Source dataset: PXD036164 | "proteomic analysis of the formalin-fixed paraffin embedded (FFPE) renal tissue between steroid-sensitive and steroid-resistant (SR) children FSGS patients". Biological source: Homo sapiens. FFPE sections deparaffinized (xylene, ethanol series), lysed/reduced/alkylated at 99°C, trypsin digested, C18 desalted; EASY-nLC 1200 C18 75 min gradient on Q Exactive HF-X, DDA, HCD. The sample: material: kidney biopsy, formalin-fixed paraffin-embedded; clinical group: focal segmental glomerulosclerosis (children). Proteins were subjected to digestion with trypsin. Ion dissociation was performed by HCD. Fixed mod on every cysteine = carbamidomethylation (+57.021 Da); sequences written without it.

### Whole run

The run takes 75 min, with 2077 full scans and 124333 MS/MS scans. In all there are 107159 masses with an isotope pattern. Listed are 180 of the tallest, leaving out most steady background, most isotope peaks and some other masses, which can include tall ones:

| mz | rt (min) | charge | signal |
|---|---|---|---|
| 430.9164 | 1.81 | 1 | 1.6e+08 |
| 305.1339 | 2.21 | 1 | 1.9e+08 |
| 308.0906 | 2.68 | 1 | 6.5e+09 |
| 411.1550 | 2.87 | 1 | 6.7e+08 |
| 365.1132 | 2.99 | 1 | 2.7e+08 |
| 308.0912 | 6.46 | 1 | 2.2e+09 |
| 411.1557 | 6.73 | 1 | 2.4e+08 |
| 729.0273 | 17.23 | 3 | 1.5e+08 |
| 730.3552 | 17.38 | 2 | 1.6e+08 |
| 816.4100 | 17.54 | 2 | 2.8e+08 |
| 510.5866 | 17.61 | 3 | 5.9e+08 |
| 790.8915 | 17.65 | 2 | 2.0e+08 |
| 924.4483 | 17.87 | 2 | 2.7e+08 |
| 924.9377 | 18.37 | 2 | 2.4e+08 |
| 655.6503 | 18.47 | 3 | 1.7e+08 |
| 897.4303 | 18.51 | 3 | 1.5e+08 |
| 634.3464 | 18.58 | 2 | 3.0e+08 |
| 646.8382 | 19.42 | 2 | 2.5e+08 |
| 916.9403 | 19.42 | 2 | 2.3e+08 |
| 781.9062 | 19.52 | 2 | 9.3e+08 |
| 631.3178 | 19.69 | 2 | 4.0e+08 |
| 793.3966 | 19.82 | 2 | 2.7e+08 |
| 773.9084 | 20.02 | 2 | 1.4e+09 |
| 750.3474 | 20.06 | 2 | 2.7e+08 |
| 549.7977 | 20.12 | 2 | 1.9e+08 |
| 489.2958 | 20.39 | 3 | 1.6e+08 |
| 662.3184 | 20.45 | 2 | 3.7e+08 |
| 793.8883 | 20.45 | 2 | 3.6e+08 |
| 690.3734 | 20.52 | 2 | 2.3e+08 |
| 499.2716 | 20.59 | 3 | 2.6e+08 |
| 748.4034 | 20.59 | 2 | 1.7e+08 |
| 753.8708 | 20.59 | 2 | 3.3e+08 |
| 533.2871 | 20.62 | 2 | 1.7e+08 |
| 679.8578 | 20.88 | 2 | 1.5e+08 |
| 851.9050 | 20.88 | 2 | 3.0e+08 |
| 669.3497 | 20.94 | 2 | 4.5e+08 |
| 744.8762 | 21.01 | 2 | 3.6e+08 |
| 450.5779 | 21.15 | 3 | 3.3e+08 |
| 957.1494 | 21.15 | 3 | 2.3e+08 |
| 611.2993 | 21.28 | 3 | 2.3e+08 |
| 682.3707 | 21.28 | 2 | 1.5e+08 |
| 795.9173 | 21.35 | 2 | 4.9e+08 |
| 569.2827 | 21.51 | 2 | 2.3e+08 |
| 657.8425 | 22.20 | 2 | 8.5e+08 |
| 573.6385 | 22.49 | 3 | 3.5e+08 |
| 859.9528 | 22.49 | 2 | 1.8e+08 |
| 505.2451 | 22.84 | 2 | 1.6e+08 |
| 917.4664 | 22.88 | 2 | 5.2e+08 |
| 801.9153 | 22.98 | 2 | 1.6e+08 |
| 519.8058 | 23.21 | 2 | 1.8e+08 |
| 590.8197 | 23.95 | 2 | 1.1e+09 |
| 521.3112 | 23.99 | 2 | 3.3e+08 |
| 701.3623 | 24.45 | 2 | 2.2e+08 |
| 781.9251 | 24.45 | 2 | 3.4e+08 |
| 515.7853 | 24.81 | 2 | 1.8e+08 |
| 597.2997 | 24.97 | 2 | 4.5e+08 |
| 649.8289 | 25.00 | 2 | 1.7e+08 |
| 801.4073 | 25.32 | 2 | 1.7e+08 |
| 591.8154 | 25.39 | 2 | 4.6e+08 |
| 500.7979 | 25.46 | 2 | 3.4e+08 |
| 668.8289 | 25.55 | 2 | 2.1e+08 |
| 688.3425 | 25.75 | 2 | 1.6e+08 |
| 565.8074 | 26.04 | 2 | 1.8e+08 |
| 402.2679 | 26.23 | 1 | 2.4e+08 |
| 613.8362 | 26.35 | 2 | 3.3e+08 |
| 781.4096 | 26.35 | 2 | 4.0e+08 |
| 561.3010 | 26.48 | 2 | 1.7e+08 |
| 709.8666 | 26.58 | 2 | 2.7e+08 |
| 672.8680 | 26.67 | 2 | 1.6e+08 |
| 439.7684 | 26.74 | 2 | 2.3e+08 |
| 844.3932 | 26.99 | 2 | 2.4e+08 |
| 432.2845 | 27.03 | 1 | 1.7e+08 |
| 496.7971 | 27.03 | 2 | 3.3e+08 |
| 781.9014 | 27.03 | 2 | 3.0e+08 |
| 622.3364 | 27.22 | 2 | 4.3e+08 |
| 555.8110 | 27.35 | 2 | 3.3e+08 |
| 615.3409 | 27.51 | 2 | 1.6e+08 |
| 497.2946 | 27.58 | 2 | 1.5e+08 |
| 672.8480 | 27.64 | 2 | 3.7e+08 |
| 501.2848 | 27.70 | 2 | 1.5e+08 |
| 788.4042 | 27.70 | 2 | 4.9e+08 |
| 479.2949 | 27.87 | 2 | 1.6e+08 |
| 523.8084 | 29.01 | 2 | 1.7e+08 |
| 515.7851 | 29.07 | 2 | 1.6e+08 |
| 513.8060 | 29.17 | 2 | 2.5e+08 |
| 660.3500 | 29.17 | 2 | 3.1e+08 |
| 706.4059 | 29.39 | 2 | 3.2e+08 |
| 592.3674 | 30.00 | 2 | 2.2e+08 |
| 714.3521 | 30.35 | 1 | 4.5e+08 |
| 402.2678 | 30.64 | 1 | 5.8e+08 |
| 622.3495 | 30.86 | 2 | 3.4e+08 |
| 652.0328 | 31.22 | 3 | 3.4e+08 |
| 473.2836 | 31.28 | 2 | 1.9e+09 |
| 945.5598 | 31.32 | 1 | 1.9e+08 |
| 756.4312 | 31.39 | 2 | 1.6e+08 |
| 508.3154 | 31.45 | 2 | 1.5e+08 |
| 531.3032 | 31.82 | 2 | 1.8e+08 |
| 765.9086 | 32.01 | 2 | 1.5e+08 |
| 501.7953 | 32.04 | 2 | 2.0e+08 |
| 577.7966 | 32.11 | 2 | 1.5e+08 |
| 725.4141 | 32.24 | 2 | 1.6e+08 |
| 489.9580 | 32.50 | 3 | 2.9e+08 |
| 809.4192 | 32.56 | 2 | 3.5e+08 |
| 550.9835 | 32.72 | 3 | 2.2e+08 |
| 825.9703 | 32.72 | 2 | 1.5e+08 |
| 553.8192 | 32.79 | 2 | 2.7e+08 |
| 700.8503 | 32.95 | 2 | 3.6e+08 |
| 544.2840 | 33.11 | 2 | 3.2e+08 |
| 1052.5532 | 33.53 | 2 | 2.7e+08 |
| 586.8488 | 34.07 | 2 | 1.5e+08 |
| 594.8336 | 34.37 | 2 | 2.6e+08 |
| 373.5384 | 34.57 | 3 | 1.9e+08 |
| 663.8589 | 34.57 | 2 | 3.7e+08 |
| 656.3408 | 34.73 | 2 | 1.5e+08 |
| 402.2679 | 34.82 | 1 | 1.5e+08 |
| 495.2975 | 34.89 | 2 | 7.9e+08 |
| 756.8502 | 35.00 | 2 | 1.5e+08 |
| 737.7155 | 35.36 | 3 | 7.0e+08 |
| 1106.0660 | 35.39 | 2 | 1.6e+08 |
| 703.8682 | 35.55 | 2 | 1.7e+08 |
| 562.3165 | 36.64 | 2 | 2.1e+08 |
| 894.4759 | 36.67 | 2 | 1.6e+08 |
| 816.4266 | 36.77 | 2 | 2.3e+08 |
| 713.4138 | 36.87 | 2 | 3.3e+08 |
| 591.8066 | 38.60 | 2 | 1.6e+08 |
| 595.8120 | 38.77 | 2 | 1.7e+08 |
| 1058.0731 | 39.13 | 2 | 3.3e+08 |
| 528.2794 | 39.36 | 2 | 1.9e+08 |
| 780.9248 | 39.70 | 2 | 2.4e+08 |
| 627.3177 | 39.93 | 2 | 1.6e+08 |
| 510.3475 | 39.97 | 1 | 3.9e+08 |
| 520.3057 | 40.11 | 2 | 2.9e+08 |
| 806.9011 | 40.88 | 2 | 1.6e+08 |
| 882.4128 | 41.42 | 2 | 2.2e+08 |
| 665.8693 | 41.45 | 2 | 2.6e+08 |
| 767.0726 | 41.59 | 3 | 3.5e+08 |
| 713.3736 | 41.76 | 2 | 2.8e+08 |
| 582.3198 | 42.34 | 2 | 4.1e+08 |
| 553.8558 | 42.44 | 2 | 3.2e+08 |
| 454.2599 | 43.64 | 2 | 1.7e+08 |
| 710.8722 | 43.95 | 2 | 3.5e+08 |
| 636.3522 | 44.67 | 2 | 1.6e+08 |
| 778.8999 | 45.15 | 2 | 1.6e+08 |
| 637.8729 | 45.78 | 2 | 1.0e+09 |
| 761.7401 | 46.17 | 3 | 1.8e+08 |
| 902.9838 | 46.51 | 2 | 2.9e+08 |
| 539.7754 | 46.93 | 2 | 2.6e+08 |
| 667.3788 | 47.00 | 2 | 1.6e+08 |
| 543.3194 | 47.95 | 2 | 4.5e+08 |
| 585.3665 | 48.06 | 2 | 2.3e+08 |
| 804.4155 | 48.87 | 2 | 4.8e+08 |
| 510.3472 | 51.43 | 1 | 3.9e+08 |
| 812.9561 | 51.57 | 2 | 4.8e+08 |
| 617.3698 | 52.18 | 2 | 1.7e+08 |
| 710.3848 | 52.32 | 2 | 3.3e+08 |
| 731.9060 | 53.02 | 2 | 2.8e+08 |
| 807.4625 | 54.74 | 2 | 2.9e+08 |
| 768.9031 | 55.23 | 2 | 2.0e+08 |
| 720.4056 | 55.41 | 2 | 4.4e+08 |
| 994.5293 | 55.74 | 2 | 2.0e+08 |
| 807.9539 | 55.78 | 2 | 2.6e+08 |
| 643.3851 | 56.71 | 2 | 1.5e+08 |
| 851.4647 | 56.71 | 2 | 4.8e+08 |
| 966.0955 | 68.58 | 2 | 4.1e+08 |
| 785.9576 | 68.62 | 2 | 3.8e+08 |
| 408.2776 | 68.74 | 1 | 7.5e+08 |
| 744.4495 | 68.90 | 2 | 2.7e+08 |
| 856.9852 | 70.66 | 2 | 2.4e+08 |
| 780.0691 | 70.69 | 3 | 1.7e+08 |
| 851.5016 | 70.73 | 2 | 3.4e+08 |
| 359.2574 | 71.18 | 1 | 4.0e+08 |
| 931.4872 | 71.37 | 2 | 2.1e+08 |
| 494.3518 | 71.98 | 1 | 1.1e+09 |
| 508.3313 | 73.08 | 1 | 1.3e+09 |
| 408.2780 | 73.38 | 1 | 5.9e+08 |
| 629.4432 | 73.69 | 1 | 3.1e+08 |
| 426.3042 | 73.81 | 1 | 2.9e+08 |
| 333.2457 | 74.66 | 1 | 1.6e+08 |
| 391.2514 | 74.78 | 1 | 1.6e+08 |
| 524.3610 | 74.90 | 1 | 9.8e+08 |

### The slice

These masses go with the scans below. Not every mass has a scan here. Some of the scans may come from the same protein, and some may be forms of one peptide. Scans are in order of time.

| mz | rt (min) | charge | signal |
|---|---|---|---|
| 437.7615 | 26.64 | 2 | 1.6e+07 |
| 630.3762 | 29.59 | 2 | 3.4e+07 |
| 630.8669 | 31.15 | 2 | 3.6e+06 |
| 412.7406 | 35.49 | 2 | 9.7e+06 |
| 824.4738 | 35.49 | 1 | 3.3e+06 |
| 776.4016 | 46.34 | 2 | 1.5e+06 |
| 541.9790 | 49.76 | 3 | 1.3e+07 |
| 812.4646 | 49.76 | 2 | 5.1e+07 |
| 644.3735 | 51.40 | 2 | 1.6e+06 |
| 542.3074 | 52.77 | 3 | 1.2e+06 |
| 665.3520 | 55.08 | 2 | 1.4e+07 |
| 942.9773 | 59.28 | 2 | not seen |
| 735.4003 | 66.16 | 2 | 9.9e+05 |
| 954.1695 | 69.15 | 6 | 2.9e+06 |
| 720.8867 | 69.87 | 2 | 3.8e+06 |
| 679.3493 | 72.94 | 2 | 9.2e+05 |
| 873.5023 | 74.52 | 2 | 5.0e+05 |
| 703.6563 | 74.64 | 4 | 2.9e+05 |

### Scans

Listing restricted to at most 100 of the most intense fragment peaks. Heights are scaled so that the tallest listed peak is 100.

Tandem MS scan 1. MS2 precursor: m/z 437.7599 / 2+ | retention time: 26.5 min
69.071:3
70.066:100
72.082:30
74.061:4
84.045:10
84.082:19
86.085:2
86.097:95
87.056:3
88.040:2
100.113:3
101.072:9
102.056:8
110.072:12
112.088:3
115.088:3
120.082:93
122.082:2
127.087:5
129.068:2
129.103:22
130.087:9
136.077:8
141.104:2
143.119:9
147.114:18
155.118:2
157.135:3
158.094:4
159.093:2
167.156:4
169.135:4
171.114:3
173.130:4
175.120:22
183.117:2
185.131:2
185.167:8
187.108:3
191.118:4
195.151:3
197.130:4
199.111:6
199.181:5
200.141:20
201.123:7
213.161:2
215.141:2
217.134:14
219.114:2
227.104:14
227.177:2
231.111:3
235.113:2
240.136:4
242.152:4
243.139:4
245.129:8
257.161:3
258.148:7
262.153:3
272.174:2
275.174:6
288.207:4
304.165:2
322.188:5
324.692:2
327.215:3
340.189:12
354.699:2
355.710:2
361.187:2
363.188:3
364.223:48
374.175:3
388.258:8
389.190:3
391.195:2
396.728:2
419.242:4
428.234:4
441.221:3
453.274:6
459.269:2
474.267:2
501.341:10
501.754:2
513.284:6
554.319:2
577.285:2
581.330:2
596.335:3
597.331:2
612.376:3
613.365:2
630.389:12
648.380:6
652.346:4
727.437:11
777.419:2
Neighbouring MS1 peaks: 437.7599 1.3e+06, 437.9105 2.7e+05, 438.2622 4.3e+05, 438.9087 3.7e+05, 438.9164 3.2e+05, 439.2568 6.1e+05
Fragment annotation: 70.066: Imm-P | 84.045: Imm-E-H2O | 84.082: Imm-K-NH3 | 86.097: Imm-L/I | 101.072: Imm-Q | 102.056: Imm-E | 120.082: Imm-F | 129.103: y1-H2O | 130.087: y1-NH3 | 147.114: y1 | 199.111: internal-PE-CO | 199.181: internal-IL-CO | 217.134: a2 | 227.104: internal-PE | 227.177: internal-IL | 242.152: internal-LQ | 245.129: b2 | 257.161: y2-H2O | 258.148: y2-NH3 | 275.174: y2 | 340.189: internal-PEI | 355.710: y6-NH3++ | 364.223: y6++ | 374.175: b3 | 388.258: y3 | 453.274: internal-PEIL | 501.341: y4 | 581.330: internal-PEILQ | 612.376: y5-H2O | 613.365: y5-NH3 | 630.389: y5 | 727.437: y6
Best hit: FPEILQK, 99%

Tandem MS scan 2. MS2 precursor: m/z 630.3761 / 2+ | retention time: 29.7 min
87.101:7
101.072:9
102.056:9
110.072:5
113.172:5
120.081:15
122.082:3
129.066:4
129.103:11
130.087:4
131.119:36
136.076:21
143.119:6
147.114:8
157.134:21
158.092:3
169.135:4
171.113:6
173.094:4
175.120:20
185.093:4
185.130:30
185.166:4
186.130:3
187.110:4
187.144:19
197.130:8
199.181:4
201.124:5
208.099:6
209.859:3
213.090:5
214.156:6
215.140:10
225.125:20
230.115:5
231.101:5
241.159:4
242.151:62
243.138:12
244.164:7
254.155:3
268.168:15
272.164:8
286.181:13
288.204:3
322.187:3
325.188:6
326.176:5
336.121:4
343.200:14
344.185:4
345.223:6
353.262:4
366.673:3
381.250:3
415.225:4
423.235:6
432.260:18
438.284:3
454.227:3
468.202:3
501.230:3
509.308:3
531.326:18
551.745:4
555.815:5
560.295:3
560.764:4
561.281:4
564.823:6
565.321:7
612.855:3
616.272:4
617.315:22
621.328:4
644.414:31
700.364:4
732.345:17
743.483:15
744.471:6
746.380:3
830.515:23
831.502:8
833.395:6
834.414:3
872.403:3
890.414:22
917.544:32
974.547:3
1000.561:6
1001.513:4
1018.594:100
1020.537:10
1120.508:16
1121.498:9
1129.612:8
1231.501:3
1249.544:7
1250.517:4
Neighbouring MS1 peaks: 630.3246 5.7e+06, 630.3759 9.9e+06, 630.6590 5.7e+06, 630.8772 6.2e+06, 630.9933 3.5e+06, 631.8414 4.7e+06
Fragment annotation: 101.072: Imm-Q | 143.119: internal-GL-CO | 158.092: y1-NH3 | 171.113: internal-GL | 175.120: y1 | 187.110: internal-SV | 214.156: a2 | 225.125: b2-NH3 | 230.115: internal-QT | 242.151: b2 | 288.204: y2 | 325.188: b3-H2O | 326.176: b3-NH3 | 343.200: b3 | 345.223: y3 | 432.260: y4 | 531.326: y5 | 564.823: y11-H2O++ | 565.321: y11-NH3++ | 644.414: y6 | 743.483: y7 | 830.515: y8 | 917.544: y9 | 1018.594: y10
Best hit: LQTSSVLVSGLR, 99%
Further peaks fit a co-eluting peptide: LATLGALETEGTDGHTFR/3 at m/z 630.32, with 185.130: b2 | 322.187: y2 | 423.235: y3 | 560.295: y4 | 617.315: y5 | 732.345: y6 | 833.395: y7 | 890.414: y8 | 1120.508: y10 | 1249.544: y11

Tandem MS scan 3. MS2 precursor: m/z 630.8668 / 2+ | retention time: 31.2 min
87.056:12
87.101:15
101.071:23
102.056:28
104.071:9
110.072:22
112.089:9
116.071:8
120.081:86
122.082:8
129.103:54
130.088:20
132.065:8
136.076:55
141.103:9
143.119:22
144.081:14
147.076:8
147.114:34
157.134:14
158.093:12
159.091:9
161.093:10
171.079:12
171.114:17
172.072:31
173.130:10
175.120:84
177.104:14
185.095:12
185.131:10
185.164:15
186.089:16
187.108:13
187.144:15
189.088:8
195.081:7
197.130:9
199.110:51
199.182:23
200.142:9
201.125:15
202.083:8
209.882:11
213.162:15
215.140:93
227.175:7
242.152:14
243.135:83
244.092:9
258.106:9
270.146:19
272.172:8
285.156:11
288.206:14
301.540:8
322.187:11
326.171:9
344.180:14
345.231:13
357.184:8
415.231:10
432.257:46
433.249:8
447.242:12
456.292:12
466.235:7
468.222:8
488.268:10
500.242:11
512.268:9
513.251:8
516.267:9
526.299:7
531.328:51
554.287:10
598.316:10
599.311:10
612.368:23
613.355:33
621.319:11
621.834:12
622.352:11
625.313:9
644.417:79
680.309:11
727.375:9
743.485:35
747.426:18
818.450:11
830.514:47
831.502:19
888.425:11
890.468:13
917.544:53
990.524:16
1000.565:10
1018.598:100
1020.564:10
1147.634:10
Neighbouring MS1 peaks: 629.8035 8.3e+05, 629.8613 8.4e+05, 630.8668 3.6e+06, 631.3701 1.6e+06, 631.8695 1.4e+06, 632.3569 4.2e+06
Relative to scan 2, this peptide measures about 0.98 Da heavier. Shared peaks include that scan's y3, y4, y5, y6, y7, y8, y9 and y10. Moved by the same mass: that scan's b2 to 243.135, b3 to 344.180.
Fragment annotation: 112.089: Imm-R-NH3 | 158.093: y1-NH3 | 175.120: y1 | 215.140: a2 | 243.135: b2 | 288.206: y2 | 326.171: b3-H2O | 344.180: b3 | 345.231: y3 | 415.231: y4-NH3 | 432.257: y4 | 500.242: b5-H2O | 531.328: y5 | 599.311: b6-H2O | 622.352: precursor-NH3++ | 644.417: y6 | 743.485: y7 | 830.514: y8 | 917.544: y9 | 1000.565: y10-H2O | 1018.598: y10 | 1147.634: y11
Best hit: LQ(+0.98)TSSVLVSGLR, 99%

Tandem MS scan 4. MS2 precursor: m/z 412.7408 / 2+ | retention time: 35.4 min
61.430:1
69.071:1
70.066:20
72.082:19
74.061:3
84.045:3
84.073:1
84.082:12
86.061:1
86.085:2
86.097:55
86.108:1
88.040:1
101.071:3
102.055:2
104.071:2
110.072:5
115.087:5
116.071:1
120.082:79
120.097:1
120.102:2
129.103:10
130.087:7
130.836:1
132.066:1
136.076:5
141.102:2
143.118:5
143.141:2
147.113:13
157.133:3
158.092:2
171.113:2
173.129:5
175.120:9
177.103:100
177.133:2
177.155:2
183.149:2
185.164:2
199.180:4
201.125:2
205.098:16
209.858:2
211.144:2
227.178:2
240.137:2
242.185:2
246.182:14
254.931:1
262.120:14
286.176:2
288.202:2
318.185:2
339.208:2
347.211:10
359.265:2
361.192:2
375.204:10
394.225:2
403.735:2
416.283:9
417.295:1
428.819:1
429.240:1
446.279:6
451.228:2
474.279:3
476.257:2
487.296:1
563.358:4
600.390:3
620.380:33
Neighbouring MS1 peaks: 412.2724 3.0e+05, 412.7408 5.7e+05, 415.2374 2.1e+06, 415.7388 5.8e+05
Fragment annotation: 72.082: Imm-V | 84.082: Imm-K-NH3 | 86.097: Imm-L/I | 120.082: Imm-F | 129.103: y1-H2O | 130.087: y1-NH3 | 143.118: internal-GL-CO | 147.113: y1 | 171.113: internal-GL | 177.103: a2 | 205.098: b2 | 246.182: y2 | 262.120: b3 | 318.185: internal-FGL | 359.265: y3 | 375.204: internal-GFGL | 403.735: precursor-H2O++ | 563.358: y5 | 620.380: y6
Best hit: GFGFGLVK, 99%

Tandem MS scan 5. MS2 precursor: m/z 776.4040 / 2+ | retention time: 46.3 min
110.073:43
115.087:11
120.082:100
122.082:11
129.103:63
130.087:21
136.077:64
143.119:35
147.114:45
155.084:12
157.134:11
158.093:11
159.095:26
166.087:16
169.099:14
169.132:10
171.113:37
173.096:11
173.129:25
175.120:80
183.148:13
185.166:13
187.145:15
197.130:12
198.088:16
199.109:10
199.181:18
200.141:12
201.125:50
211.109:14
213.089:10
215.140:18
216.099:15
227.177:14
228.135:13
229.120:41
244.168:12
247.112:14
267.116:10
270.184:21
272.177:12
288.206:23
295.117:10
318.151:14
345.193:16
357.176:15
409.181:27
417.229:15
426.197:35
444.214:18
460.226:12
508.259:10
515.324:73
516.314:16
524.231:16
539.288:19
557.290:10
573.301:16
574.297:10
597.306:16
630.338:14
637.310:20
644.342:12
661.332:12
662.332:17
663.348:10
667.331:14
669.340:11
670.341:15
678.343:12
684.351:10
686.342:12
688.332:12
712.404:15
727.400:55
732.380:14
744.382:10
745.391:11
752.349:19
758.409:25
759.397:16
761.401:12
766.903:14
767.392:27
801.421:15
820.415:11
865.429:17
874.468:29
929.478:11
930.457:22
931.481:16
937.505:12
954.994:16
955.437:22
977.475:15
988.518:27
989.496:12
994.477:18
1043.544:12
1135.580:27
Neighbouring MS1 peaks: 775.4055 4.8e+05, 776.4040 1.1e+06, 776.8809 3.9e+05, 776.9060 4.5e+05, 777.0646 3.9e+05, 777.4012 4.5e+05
Fragment annotation: 120.082: Imm-F | 129.103: y1-H2O | 130.087: y1-NH3 | 143.119: a2 | 147.114: y1 | 171.113: b2 | 270.184: b3 | 318.151: internal-AVM(+15.99) | 515.324: y5 | 630.338: y6 | 727.400: y7 | 761.401: b7-CH4SO | 767.392: precursor-H2O++ | 874.468: y8 | 988.518: y9 | 1135.580: y10
Best hit: VAVM(+15.99)FNFPDPATVK, 99%

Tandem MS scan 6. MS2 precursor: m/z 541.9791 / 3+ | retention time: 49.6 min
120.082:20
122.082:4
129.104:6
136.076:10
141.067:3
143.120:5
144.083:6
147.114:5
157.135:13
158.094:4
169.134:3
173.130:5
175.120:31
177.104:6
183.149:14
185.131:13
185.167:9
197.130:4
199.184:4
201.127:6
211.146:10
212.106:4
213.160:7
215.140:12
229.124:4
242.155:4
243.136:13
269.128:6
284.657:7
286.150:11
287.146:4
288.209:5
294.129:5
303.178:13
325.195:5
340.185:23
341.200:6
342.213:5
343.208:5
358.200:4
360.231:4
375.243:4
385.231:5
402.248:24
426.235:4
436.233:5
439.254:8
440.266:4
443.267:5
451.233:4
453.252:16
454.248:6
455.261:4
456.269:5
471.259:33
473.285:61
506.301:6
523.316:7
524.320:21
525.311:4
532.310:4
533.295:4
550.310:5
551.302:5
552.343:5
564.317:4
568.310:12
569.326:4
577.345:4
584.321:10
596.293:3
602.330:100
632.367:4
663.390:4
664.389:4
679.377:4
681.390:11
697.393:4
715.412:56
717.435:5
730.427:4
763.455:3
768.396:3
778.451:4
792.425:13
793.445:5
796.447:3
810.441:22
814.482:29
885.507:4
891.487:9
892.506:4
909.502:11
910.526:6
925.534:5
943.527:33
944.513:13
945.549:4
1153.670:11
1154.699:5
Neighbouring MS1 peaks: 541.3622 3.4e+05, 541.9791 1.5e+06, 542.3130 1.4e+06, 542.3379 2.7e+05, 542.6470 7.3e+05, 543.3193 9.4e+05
Fragment annotation: 157.135: a2 | 158.094: y1-NH3 | 175.120: y1 | 183.149: internal-PL-CO | 185.131: b2 | 185.167: internal-VL-CO | 211.146: internal-PL | 213.160: internal-VL | 215.140: internal-LE-CO | 242.155: b3 | 243.136: internal-LE | 286.150: y2-NH3 | 303.178: y2 | 402.248: y3 | 439.254: internal-PLEV | 453.252: b5-H2O | 471.259: b5 | 473.285: y4 | 550.310: b6-H2O | 552.343: internal-PLEVL | 568.310: b6 | 584.321: y5-H2O | 602.330: y5 | 632.367: y11-H2O++ | 663.390: b7-H2O | 681.390: b7 | 697.393: y6-H2O | 715.412: y6 | 792.425: b8-H2O | 810.441: b8 | 814.482: y7 | 891.487: b9-H2O | 909.502: b9 | 943.527: y8 | 1153.670: y10
Best hit: LAGTQPLEVLEAVQR, 99%

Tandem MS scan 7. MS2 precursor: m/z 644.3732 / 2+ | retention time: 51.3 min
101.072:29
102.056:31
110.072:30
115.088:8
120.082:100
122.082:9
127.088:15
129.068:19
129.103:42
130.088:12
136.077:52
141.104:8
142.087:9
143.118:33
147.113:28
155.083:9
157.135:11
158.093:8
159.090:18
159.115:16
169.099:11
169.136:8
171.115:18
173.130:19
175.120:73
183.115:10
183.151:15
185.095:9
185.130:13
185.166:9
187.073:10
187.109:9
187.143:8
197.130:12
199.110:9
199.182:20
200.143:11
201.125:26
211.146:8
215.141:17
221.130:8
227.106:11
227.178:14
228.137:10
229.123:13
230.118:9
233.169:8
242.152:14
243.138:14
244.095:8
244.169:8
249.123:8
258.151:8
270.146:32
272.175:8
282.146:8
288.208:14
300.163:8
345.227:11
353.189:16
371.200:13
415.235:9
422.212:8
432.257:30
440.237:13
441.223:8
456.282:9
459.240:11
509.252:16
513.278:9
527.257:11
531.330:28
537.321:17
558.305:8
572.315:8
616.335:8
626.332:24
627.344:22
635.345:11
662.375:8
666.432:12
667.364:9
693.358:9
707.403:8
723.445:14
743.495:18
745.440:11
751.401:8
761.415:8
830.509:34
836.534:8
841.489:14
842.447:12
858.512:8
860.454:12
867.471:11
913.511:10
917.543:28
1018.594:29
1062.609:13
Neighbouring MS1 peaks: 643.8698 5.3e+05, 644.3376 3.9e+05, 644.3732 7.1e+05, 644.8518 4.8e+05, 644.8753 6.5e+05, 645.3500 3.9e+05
Compared with scan 2, this peptide measures about 27.99 Da heavier. Shared peaks include scan 2's y1, y2, y3, y4, y5, y8, y9 and y10. Moved by the same mass: that scan's b2 to 270.146, b3 to 371.200.
Fragment annotation: 101.072: Imm-Q | 142.087: b1 | 158.093: y1-NH3 | 175.120: y1 | 242.152: a2 | 270.146: b2 | 288.208: y2 | 345.227: y3 | 353.189: b3-H2O | 371.200: b3 | 415.235: y4-NH3 | 432.257: y4 | 531.330: y5 | 830.509: y8 | 917.543: y9 | 1018.594: y10
Best hit: (+27.99)-LQTSSVLVSGLR, 90%

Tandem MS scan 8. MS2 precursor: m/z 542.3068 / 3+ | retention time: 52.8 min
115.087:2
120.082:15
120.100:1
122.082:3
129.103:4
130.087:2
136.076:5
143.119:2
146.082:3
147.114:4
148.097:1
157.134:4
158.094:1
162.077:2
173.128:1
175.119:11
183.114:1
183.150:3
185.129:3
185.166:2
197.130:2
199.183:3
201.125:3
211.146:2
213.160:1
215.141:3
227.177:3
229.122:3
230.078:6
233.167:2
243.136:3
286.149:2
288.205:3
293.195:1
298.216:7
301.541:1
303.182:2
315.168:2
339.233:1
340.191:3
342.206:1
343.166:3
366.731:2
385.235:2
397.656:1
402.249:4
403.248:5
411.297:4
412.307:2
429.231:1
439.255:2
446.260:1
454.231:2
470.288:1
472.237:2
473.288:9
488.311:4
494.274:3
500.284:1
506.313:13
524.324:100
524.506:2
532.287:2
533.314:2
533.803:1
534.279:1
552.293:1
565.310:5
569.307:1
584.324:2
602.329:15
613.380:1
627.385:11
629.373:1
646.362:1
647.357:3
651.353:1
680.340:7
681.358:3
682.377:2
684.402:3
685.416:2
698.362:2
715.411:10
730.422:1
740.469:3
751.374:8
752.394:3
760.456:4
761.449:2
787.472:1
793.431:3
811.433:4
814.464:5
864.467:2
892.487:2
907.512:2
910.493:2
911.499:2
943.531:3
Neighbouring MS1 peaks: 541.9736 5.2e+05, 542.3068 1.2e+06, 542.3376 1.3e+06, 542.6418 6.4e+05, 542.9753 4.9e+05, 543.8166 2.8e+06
Against scan 6, this peptide measures about 0.98 Da heavier. Recurring here: that scan's y1, y2, y3, y4, y5, y6, y7 and y8. Shifted by that mass: scan 6's b5 to 472.237, b6 to 569.307, b7 to 682.377, b8 to 811.433, b9 to 910.493.
Fragment annotation: 157.134: a2 | 158.094: y1-NH3 | 175.119: y1 | 185.129: b2 | 286.149: y2-NH3 | 303.182: y2 | 340.191: internal-Q(+0.98)PL | 342.206: internal-LEV | 402.249: y3 | 439.255: internal-PLEV | 454.231: b5-H2O | 472.237: b5 | 473.288: y4 | 569.307: b6 | 584.324: y5-H2O | 602.329: y5 | 682.377: b7 | 715.411: y6 | 811.433: b8 | 814.464: y7 | 892.487: b9-H2O | 910.493: b9 | 911.499: b9 M+1 | 943.531: y8
Best hit: LAGTQ(+0.98)PLEVLEAVQR, 90%

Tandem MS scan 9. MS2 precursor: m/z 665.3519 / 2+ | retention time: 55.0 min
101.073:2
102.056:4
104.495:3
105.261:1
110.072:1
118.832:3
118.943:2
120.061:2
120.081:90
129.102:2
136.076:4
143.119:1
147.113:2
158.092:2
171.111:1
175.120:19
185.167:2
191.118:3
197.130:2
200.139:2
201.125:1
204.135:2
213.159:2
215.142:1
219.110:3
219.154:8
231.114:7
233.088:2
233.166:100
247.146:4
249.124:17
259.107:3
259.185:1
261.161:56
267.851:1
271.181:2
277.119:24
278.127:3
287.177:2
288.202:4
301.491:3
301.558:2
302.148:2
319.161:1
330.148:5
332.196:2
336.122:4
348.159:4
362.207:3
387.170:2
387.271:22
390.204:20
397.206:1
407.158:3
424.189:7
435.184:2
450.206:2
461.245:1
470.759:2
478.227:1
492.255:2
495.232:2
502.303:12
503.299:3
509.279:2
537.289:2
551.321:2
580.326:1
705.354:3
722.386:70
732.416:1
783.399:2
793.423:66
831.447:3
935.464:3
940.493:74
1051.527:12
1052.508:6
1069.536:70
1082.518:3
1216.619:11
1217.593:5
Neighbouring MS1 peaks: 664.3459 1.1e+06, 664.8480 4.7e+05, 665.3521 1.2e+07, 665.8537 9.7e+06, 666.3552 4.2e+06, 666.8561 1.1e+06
Fragment annotation: 102.056: Imm-E | 120.081: Imm-F | 136.076: Imm-Y | 158.092: y1-NH3 | 175.120: y1 | 185.167: internal-VL-CO | 213.159: internal-VL | 233.166: a2 | 249.124: internal-FE-CO | 259.107: internal-FE-H2O | 261.161: b2 | 277.119: internal-FE | 288.202: y2 | 330.148: internal-EFA-H2O | 336.122: internal-GYD | 348.159: internal-EFA | 362.207: a3 | 387.271: y3 | 390.204: b3 | 407.158: internal-AGYD | 424.189: internal-FEF | 502.303: y4 | 705.354: y6-NH3 | 722.386: y6 | 793.423: y7 | 940.493: y8 | 1051.527: y9-H2O | 1052.508: y9-NH3 | 1069.536: y9
Best hit: LFEFAGYDVLR, 99%

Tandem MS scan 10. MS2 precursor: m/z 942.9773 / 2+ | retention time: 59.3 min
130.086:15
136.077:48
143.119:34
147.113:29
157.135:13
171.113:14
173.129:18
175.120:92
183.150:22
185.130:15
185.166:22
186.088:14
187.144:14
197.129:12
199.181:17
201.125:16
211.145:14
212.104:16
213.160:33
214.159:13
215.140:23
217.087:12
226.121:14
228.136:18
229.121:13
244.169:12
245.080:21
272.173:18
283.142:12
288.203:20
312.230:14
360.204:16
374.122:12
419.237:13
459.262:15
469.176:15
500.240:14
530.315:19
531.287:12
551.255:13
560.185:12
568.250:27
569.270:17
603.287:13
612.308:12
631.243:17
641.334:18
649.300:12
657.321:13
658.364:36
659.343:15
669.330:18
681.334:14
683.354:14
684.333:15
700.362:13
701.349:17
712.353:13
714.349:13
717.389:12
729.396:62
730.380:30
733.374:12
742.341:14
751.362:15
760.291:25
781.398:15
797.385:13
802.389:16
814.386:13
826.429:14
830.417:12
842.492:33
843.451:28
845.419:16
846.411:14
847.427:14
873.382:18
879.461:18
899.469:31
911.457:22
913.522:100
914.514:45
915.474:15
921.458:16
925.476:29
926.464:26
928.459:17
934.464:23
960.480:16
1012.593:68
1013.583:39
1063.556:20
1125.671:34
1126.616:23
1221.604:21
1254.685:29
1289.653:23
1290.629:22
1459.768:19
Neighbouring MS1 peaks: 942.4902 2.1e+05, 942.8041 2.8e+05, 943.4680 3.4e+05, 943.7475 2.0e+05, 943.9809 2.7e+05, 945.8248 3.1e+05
Fragment annotation: 175.120: y1 | 245.080: b2 | 360.204: y3 | 374.122: b3 | 459.262: y4 | 530.315: y5 | 560.185: b5 | 641.334: y6-NH3 | 658.364: y6 | 729.396: y7 | 842.492: y8 | 913.522: y9 | 934.464: precursor-NH3++ | 1012.593: y10 | 1125.671: y11
Best hit: N(+0.98)EEDAAELVALAQAVNAR, 99%

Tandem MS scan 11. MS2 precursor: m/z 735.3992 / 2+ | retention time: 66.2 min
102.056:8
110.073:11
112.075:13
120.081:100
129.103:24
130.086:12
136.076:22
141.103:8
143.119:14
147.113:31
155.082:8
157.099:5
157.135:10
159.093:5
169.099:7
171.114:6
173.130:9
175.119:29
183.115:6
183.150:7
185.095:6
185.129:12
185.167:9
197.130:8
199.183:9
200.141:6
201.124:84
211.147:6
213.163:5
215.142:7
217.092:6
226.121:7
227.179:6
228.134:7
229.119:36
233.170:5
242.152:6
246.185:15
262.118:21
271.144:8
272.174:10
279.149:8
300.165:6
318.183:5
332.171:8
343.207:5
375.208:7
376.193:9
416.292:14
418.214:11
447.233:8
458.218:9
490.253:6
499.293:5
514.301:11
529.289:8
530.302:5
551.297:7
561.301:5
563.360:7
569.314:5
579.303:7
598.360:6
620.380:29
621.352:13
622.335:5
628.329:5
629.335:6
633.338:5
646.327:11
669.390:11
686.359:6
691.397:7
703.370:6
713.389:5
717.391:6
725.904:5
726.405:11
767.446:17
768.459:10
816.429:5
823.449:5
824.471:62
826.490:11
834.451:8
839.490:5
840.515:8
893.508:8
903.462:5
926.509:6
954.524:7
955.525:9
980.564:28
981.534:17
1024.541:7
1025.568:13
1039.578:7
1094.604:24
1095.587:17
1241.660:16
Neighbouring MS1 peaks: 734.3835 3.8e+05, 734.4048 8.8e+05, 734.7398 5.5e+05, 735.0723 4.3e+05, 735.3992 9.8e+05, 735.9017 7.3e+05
Against scan 4, this peptide measures about 645.32 Da heavier. Recurring here: that scan's y1, y2, y5 and y6.
Fragment annotation: 120.081: Imm-F | 129.103: y1-H2O | 130.086: y1-NH3 | 143.119: internal-GL-CO | 147.113: y1 | 171.114: internal-GL | 185.167: internal-LV-CO | 201.124: a2 | 213.163: internal-LV | 229.119: b2 | 246.185: y2 | 262.118: internal-FN | 271.144: internal-NK(+27.99) | 318.183: internal-FGL | 375.208: internal-IFN | 376.193: b3 | 416.292: y4 | 418.214: internal-FNK(+27.99) | 563.360: y5 | 620.380: y6 | 621.352: y11++ | 646.327: b5 | 726.405: precursor-H2O++ | 767.446: y7 | 824.471: y8 | 980.564: y9 | 1094.604: y10 | 1241.660: y11
Best hit: DIFNK(+27.99)GFGFGLVK, 90%

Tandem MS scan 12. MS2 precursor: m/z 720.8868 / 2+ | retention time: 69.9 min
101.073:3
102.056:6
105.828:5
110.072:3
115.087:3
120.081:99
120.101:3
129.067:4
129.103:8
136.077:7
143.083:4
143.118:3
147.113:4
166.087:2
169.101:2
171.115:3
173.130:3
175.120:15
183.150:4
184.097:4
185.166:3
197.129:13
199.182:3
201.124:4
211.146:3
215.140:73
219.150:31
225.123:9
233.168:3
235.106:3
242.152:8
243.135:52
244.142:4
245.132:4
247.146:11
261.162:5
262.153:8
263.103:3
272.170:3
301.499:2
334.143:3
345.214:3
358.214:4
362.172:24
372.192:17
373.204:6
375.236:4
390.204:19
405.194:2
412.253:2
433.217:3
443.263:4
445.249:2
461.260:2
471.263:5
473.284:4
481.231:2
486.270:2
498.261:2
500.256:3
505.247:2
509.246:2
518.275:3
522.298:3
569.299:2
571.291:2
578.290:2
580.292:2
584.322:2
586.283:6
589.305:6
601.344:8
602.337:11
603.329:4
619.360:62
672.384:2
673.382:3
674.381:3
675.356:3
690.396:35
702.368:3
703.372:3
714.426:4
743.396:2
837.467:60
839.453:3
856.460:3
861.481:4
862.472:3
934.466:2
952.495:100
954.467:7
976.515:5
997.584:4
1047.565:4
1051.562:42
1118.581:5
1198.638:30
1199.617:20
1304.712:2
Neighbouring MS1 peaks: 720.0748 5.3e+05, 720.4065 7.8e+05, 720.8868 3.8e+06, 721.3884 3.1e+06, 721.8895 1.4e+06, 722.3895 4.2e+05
Fragment annotation: 102.056: a1 | 120.081: Imm-F | 173.130: internal-LS-CO | 175.120: y1 | 201.124: internal-LS | 215.140: a2 | 219.150: internal-FV-CO | 225.123: b2-H2O | 233.168: internal-IF-CO | 243.135: b2 | 244.142: y2-H2O | 245.132: internal-PF | 247.146: internal-FV | 261.162: internal-IF | 262.153: y2 | 263.103: internal-DF | 334.143: internal-DFA | 358.214: y3-NH3 | 362.172: internal-FVD | 372.192: b3-H2O | 375.236: y3 | 390.204: b3 | 445.249: internal-PFLS | 471.263: b4-H2O | 601.344: y5-H2O | 602.337: y5-NH3 | 619.360: y5 | 672.384: y6-H2O | 690.396: y6 | 837.467: y7 | 952.495: y8 | 1051.562: y9 | 1198.638: y10
Best hit: EIFVDFAPFLSR, 99%

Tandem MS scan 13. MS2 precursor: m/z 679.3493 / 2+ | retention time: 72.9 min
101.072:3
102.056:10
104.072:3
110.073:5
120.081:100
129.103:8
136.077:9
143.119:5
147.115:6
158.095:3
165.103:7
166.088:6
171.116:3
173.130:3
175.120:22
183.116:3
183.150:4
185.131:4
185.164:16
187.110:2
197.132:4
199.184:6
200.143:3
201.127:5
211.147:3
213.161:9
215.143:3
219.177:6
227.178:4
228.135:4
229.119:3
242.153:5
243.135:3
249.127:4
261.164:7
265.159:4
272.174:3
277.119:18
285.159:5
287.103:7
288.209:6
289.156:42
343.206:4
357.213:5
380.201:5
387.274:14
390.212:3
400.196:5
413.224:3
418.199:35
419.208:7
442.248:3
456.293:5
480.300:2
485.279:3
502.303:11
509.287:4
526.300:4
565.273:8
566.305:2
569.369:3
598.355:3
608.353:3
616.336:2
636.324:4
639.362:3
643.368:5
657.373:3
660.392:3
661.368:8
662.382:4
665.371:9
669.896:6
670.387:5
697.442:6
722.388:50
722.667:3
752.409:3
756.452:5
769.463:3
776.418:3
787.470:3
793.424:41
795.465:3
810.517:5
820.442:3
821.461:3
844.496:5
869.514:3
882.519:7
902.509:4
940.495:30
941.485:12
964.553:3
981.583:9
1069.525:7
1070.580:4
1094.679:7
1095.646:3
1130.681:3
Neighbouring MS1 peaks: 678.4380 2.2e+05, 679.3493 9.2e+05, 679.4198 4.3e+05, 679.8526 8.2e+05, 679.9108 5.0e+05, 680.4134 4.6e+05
Against scan 9, this peptide measures about 27.99 Da heavier. Recurring here: scan 9's y1, y3, y4, y6, y7 and y8. Moved by the same mass: that scan's b2 to 289.156, b3 to 418.199.
Fragment annotation: 102.056: Imm-E | 120.081: Imm-F | 136.077: Imm-Y | 158.095: y1-NH3 | 175.120: y1 | 185.164: internal-VL-CO | 213.161: internal-VL | 249.127: internal-FE-CO | 261.164: a2 | 277.119: internal-FE | 289.156: b2 | 387.274: y3 | 418.199: b3 | 485.279: y4-NH3 | 502.303: y4 | 565.273: b4 | 665.371: y5 | 722.388: y6 | 793.424: y7 | 940.495: y8
Best hit: (+27.99)-LFEFAGYDVLR, 90%

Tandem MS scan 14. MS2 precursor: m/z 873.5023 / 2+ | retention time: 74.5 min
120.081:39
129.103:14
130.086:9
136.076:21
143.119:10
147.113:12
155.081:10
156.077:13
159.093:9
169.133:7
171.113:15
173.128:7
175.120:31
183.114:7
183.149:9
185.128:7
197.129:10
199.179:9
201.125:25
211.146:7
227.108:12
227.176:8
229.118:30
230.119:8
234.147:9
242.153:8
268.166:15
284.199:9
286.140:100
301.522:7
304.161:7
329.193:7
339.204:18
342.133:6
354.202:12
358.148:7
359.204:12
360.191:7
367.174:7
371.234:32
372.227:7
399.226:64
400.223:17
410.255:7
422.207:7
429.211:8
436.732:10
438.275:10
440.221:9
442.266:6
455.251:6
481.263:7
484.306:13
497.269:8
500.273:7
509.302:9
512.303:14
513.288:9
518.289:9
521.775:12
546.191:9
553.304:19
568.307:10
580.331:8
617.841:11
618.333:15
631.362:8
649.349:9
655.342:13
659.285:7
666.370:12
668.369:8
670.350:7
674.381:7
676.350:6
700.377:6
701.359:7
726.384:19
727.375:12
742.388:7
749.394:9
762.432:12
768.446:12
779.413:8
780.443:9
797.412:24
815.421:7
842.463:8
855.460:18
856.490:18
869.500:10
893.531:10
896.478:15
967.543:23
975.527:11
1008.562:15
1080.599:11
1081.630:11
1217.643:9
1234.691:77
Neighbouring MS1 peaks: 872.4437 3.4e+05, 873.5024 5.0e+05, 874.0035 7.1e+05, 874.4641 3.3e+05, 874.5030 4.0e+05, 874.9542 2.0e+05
Fragment annotation: 156.077: y1 | 201.125: a2 | 229.118: b2 | 268.166: internal-LPG | 286.140: b3 | 339.204: internal-PGIA | 399.226: b4 | 512.303: b5 | 568.307: y5 | 617.841: y13++ | 655.342: y6 | 666.370: b7 | 674.381: y14++ | 726.384: y7 | 779.413: y8-H2O | 797.412: y8 | 896.478: y9 | 1080.599: y11 | 1234.691: y13
Best hit: DLGLLPGIAVAASLIDAH, 99%

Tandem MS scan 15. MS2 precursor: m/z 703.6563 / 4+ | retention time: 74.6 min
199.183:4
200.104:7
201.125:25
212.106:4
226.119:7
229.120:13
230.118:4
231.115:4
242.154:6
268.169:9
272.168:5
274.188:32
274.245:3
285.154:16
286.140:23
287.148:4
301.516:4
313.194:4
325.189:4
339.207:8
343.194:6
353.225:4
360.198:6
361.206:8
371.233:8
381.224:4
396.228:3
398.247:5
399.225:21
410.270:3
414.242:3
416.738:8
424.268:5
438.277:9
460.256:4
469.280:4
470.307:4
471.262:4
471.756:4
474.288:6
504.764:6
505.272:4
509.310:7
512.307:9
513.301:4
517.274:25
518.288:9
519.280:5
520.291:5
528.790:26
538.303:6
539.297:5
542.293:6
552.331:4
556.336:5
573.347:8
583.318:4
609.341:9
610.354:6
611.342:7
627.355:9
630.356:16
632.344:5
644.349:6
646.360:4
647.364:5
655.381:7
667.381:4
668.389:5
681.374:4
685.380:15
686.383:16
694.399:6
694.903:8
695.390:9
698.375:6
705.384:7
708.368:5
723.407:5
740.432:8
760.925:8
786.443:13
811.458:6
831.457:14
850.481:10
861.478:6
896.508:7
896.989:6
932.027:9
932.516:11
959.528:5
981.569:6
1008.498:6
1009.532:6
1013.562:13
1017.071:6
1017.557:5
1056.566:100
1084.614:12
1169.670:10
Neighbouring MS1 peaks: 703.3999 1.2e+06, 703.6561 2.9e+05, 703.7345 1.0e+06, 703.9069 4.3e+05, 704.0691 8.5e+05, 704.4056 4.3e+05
Relative to scan 14, the neutral mass is about 1065.61 Da heavier. The peaks in common include scan 14's b2, b3, b4 and b5.
Fragment annotation: 201.125: a2 | 229.120: b2 | 274.188: y2 | 285.154: internal-GGLG | 286.140: b3 | 371.233: a4 | 399.225: b4 | 460.256: y4 | 509.310: internal-PGIAVA | 512.307: b5 | 517.274: y5 | 611.342: y13++ | 630.356: y6 | 760.925: y16++ | 786.443: y8 | 1013.562: y11 | 1017.071: y22++ | 1084.614: y12
Best hit: DLGLLPGIAVAASLIDAHAGGLGVIGADVR, 90%

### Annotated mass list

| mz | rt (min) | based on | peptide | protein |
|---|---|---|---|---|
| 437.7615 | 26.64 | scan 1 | FPEILQK | RARS1 |
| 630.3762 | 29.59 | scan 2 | LQTSSVLVSGLR | UBA1 |
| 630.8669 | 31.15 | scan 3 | LQ(+0.98)TSSVLVSGLR | UBA1 |
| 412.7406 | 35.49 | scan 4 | GFGFGLVK | VDAC2 |
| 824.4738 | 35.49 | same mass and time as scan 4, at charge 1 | GFGFGLVK | VDAC2 |
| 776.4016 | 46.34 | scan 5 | VAVM(+15.99)FNFPDPATVK | LRBA |
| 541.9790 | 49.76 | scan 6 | LAGTQPLEVLEAVQR | UBA1 |
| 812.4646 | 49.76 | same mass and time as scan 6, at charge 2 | LAGTQPLEVLEAVQR | UBA1 |
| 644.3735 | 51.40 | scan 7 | (+27.99)-LQTSSVLVSGLR | UBA1 |
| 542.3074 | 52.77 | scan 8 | LAGTQ(+0.98)PLEVLEAVQR | UBA1 |
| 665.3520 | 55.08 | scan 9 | LFEFAGYDVLR | RARS1 |
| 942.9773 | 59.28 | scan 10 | N(+0.98)EEDAAELVALAQAVNAR | UBA1 |
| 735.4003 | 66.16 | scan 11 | DIFNK(+27.99)GFGFGLVK | VDAC2 |
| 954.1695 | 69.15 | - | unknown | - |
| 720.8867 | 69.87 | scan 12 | EIFVDFAPFLSR | LRBA (or a close relative) |
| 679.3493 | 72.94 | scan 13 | (+27.99)-LFEFAGYDVLR | RARS1 |
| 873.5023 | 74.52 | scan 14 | DLGLLPGIAVAASLIDAH | FGGY |
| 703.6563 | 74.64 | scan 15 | DLGLLPGIAVAASLIDAHAGGLGVIGADVR | FGGY |

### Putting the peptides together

- Scans 1, 9 and 13: 2 peptides of Arginine--tRNA ligase, cytoplasmic (RARS1, P54136). These scans cover residues 224-234 and 581-587 of its 660 residues.
- Scans 2, 3, 6, 7, 8 and 10: 3 peptides of Ubiquitin-like modifier-activating enzyme 1 (UBA1, P22314). These scans cover residues 70-81, 351-368 and 679-693 of its 1058 residues.
- Scans 4 and 11: 2 peptides of Non-selective voltage-gated ion channel VDAC2 (VDAC2, P45880). These scans cover residues 27-39 of its 294 residues.
- Scans 5 and 12: 2 peptides of Lipopolysaccharide-responsive and beige-like anchor protein (LRBA, P50851). These scans cover residues 1813-1824 and 2161-2174 of its 2863 residues. 1 of the peptides could also come from a close relative.
- Scans 14 and 15: 2 peptides of FGGY carbohydrate kinase domain-containing protein (FGGY, Q96C11). These scans cover residues 245-274 of its 551 residues.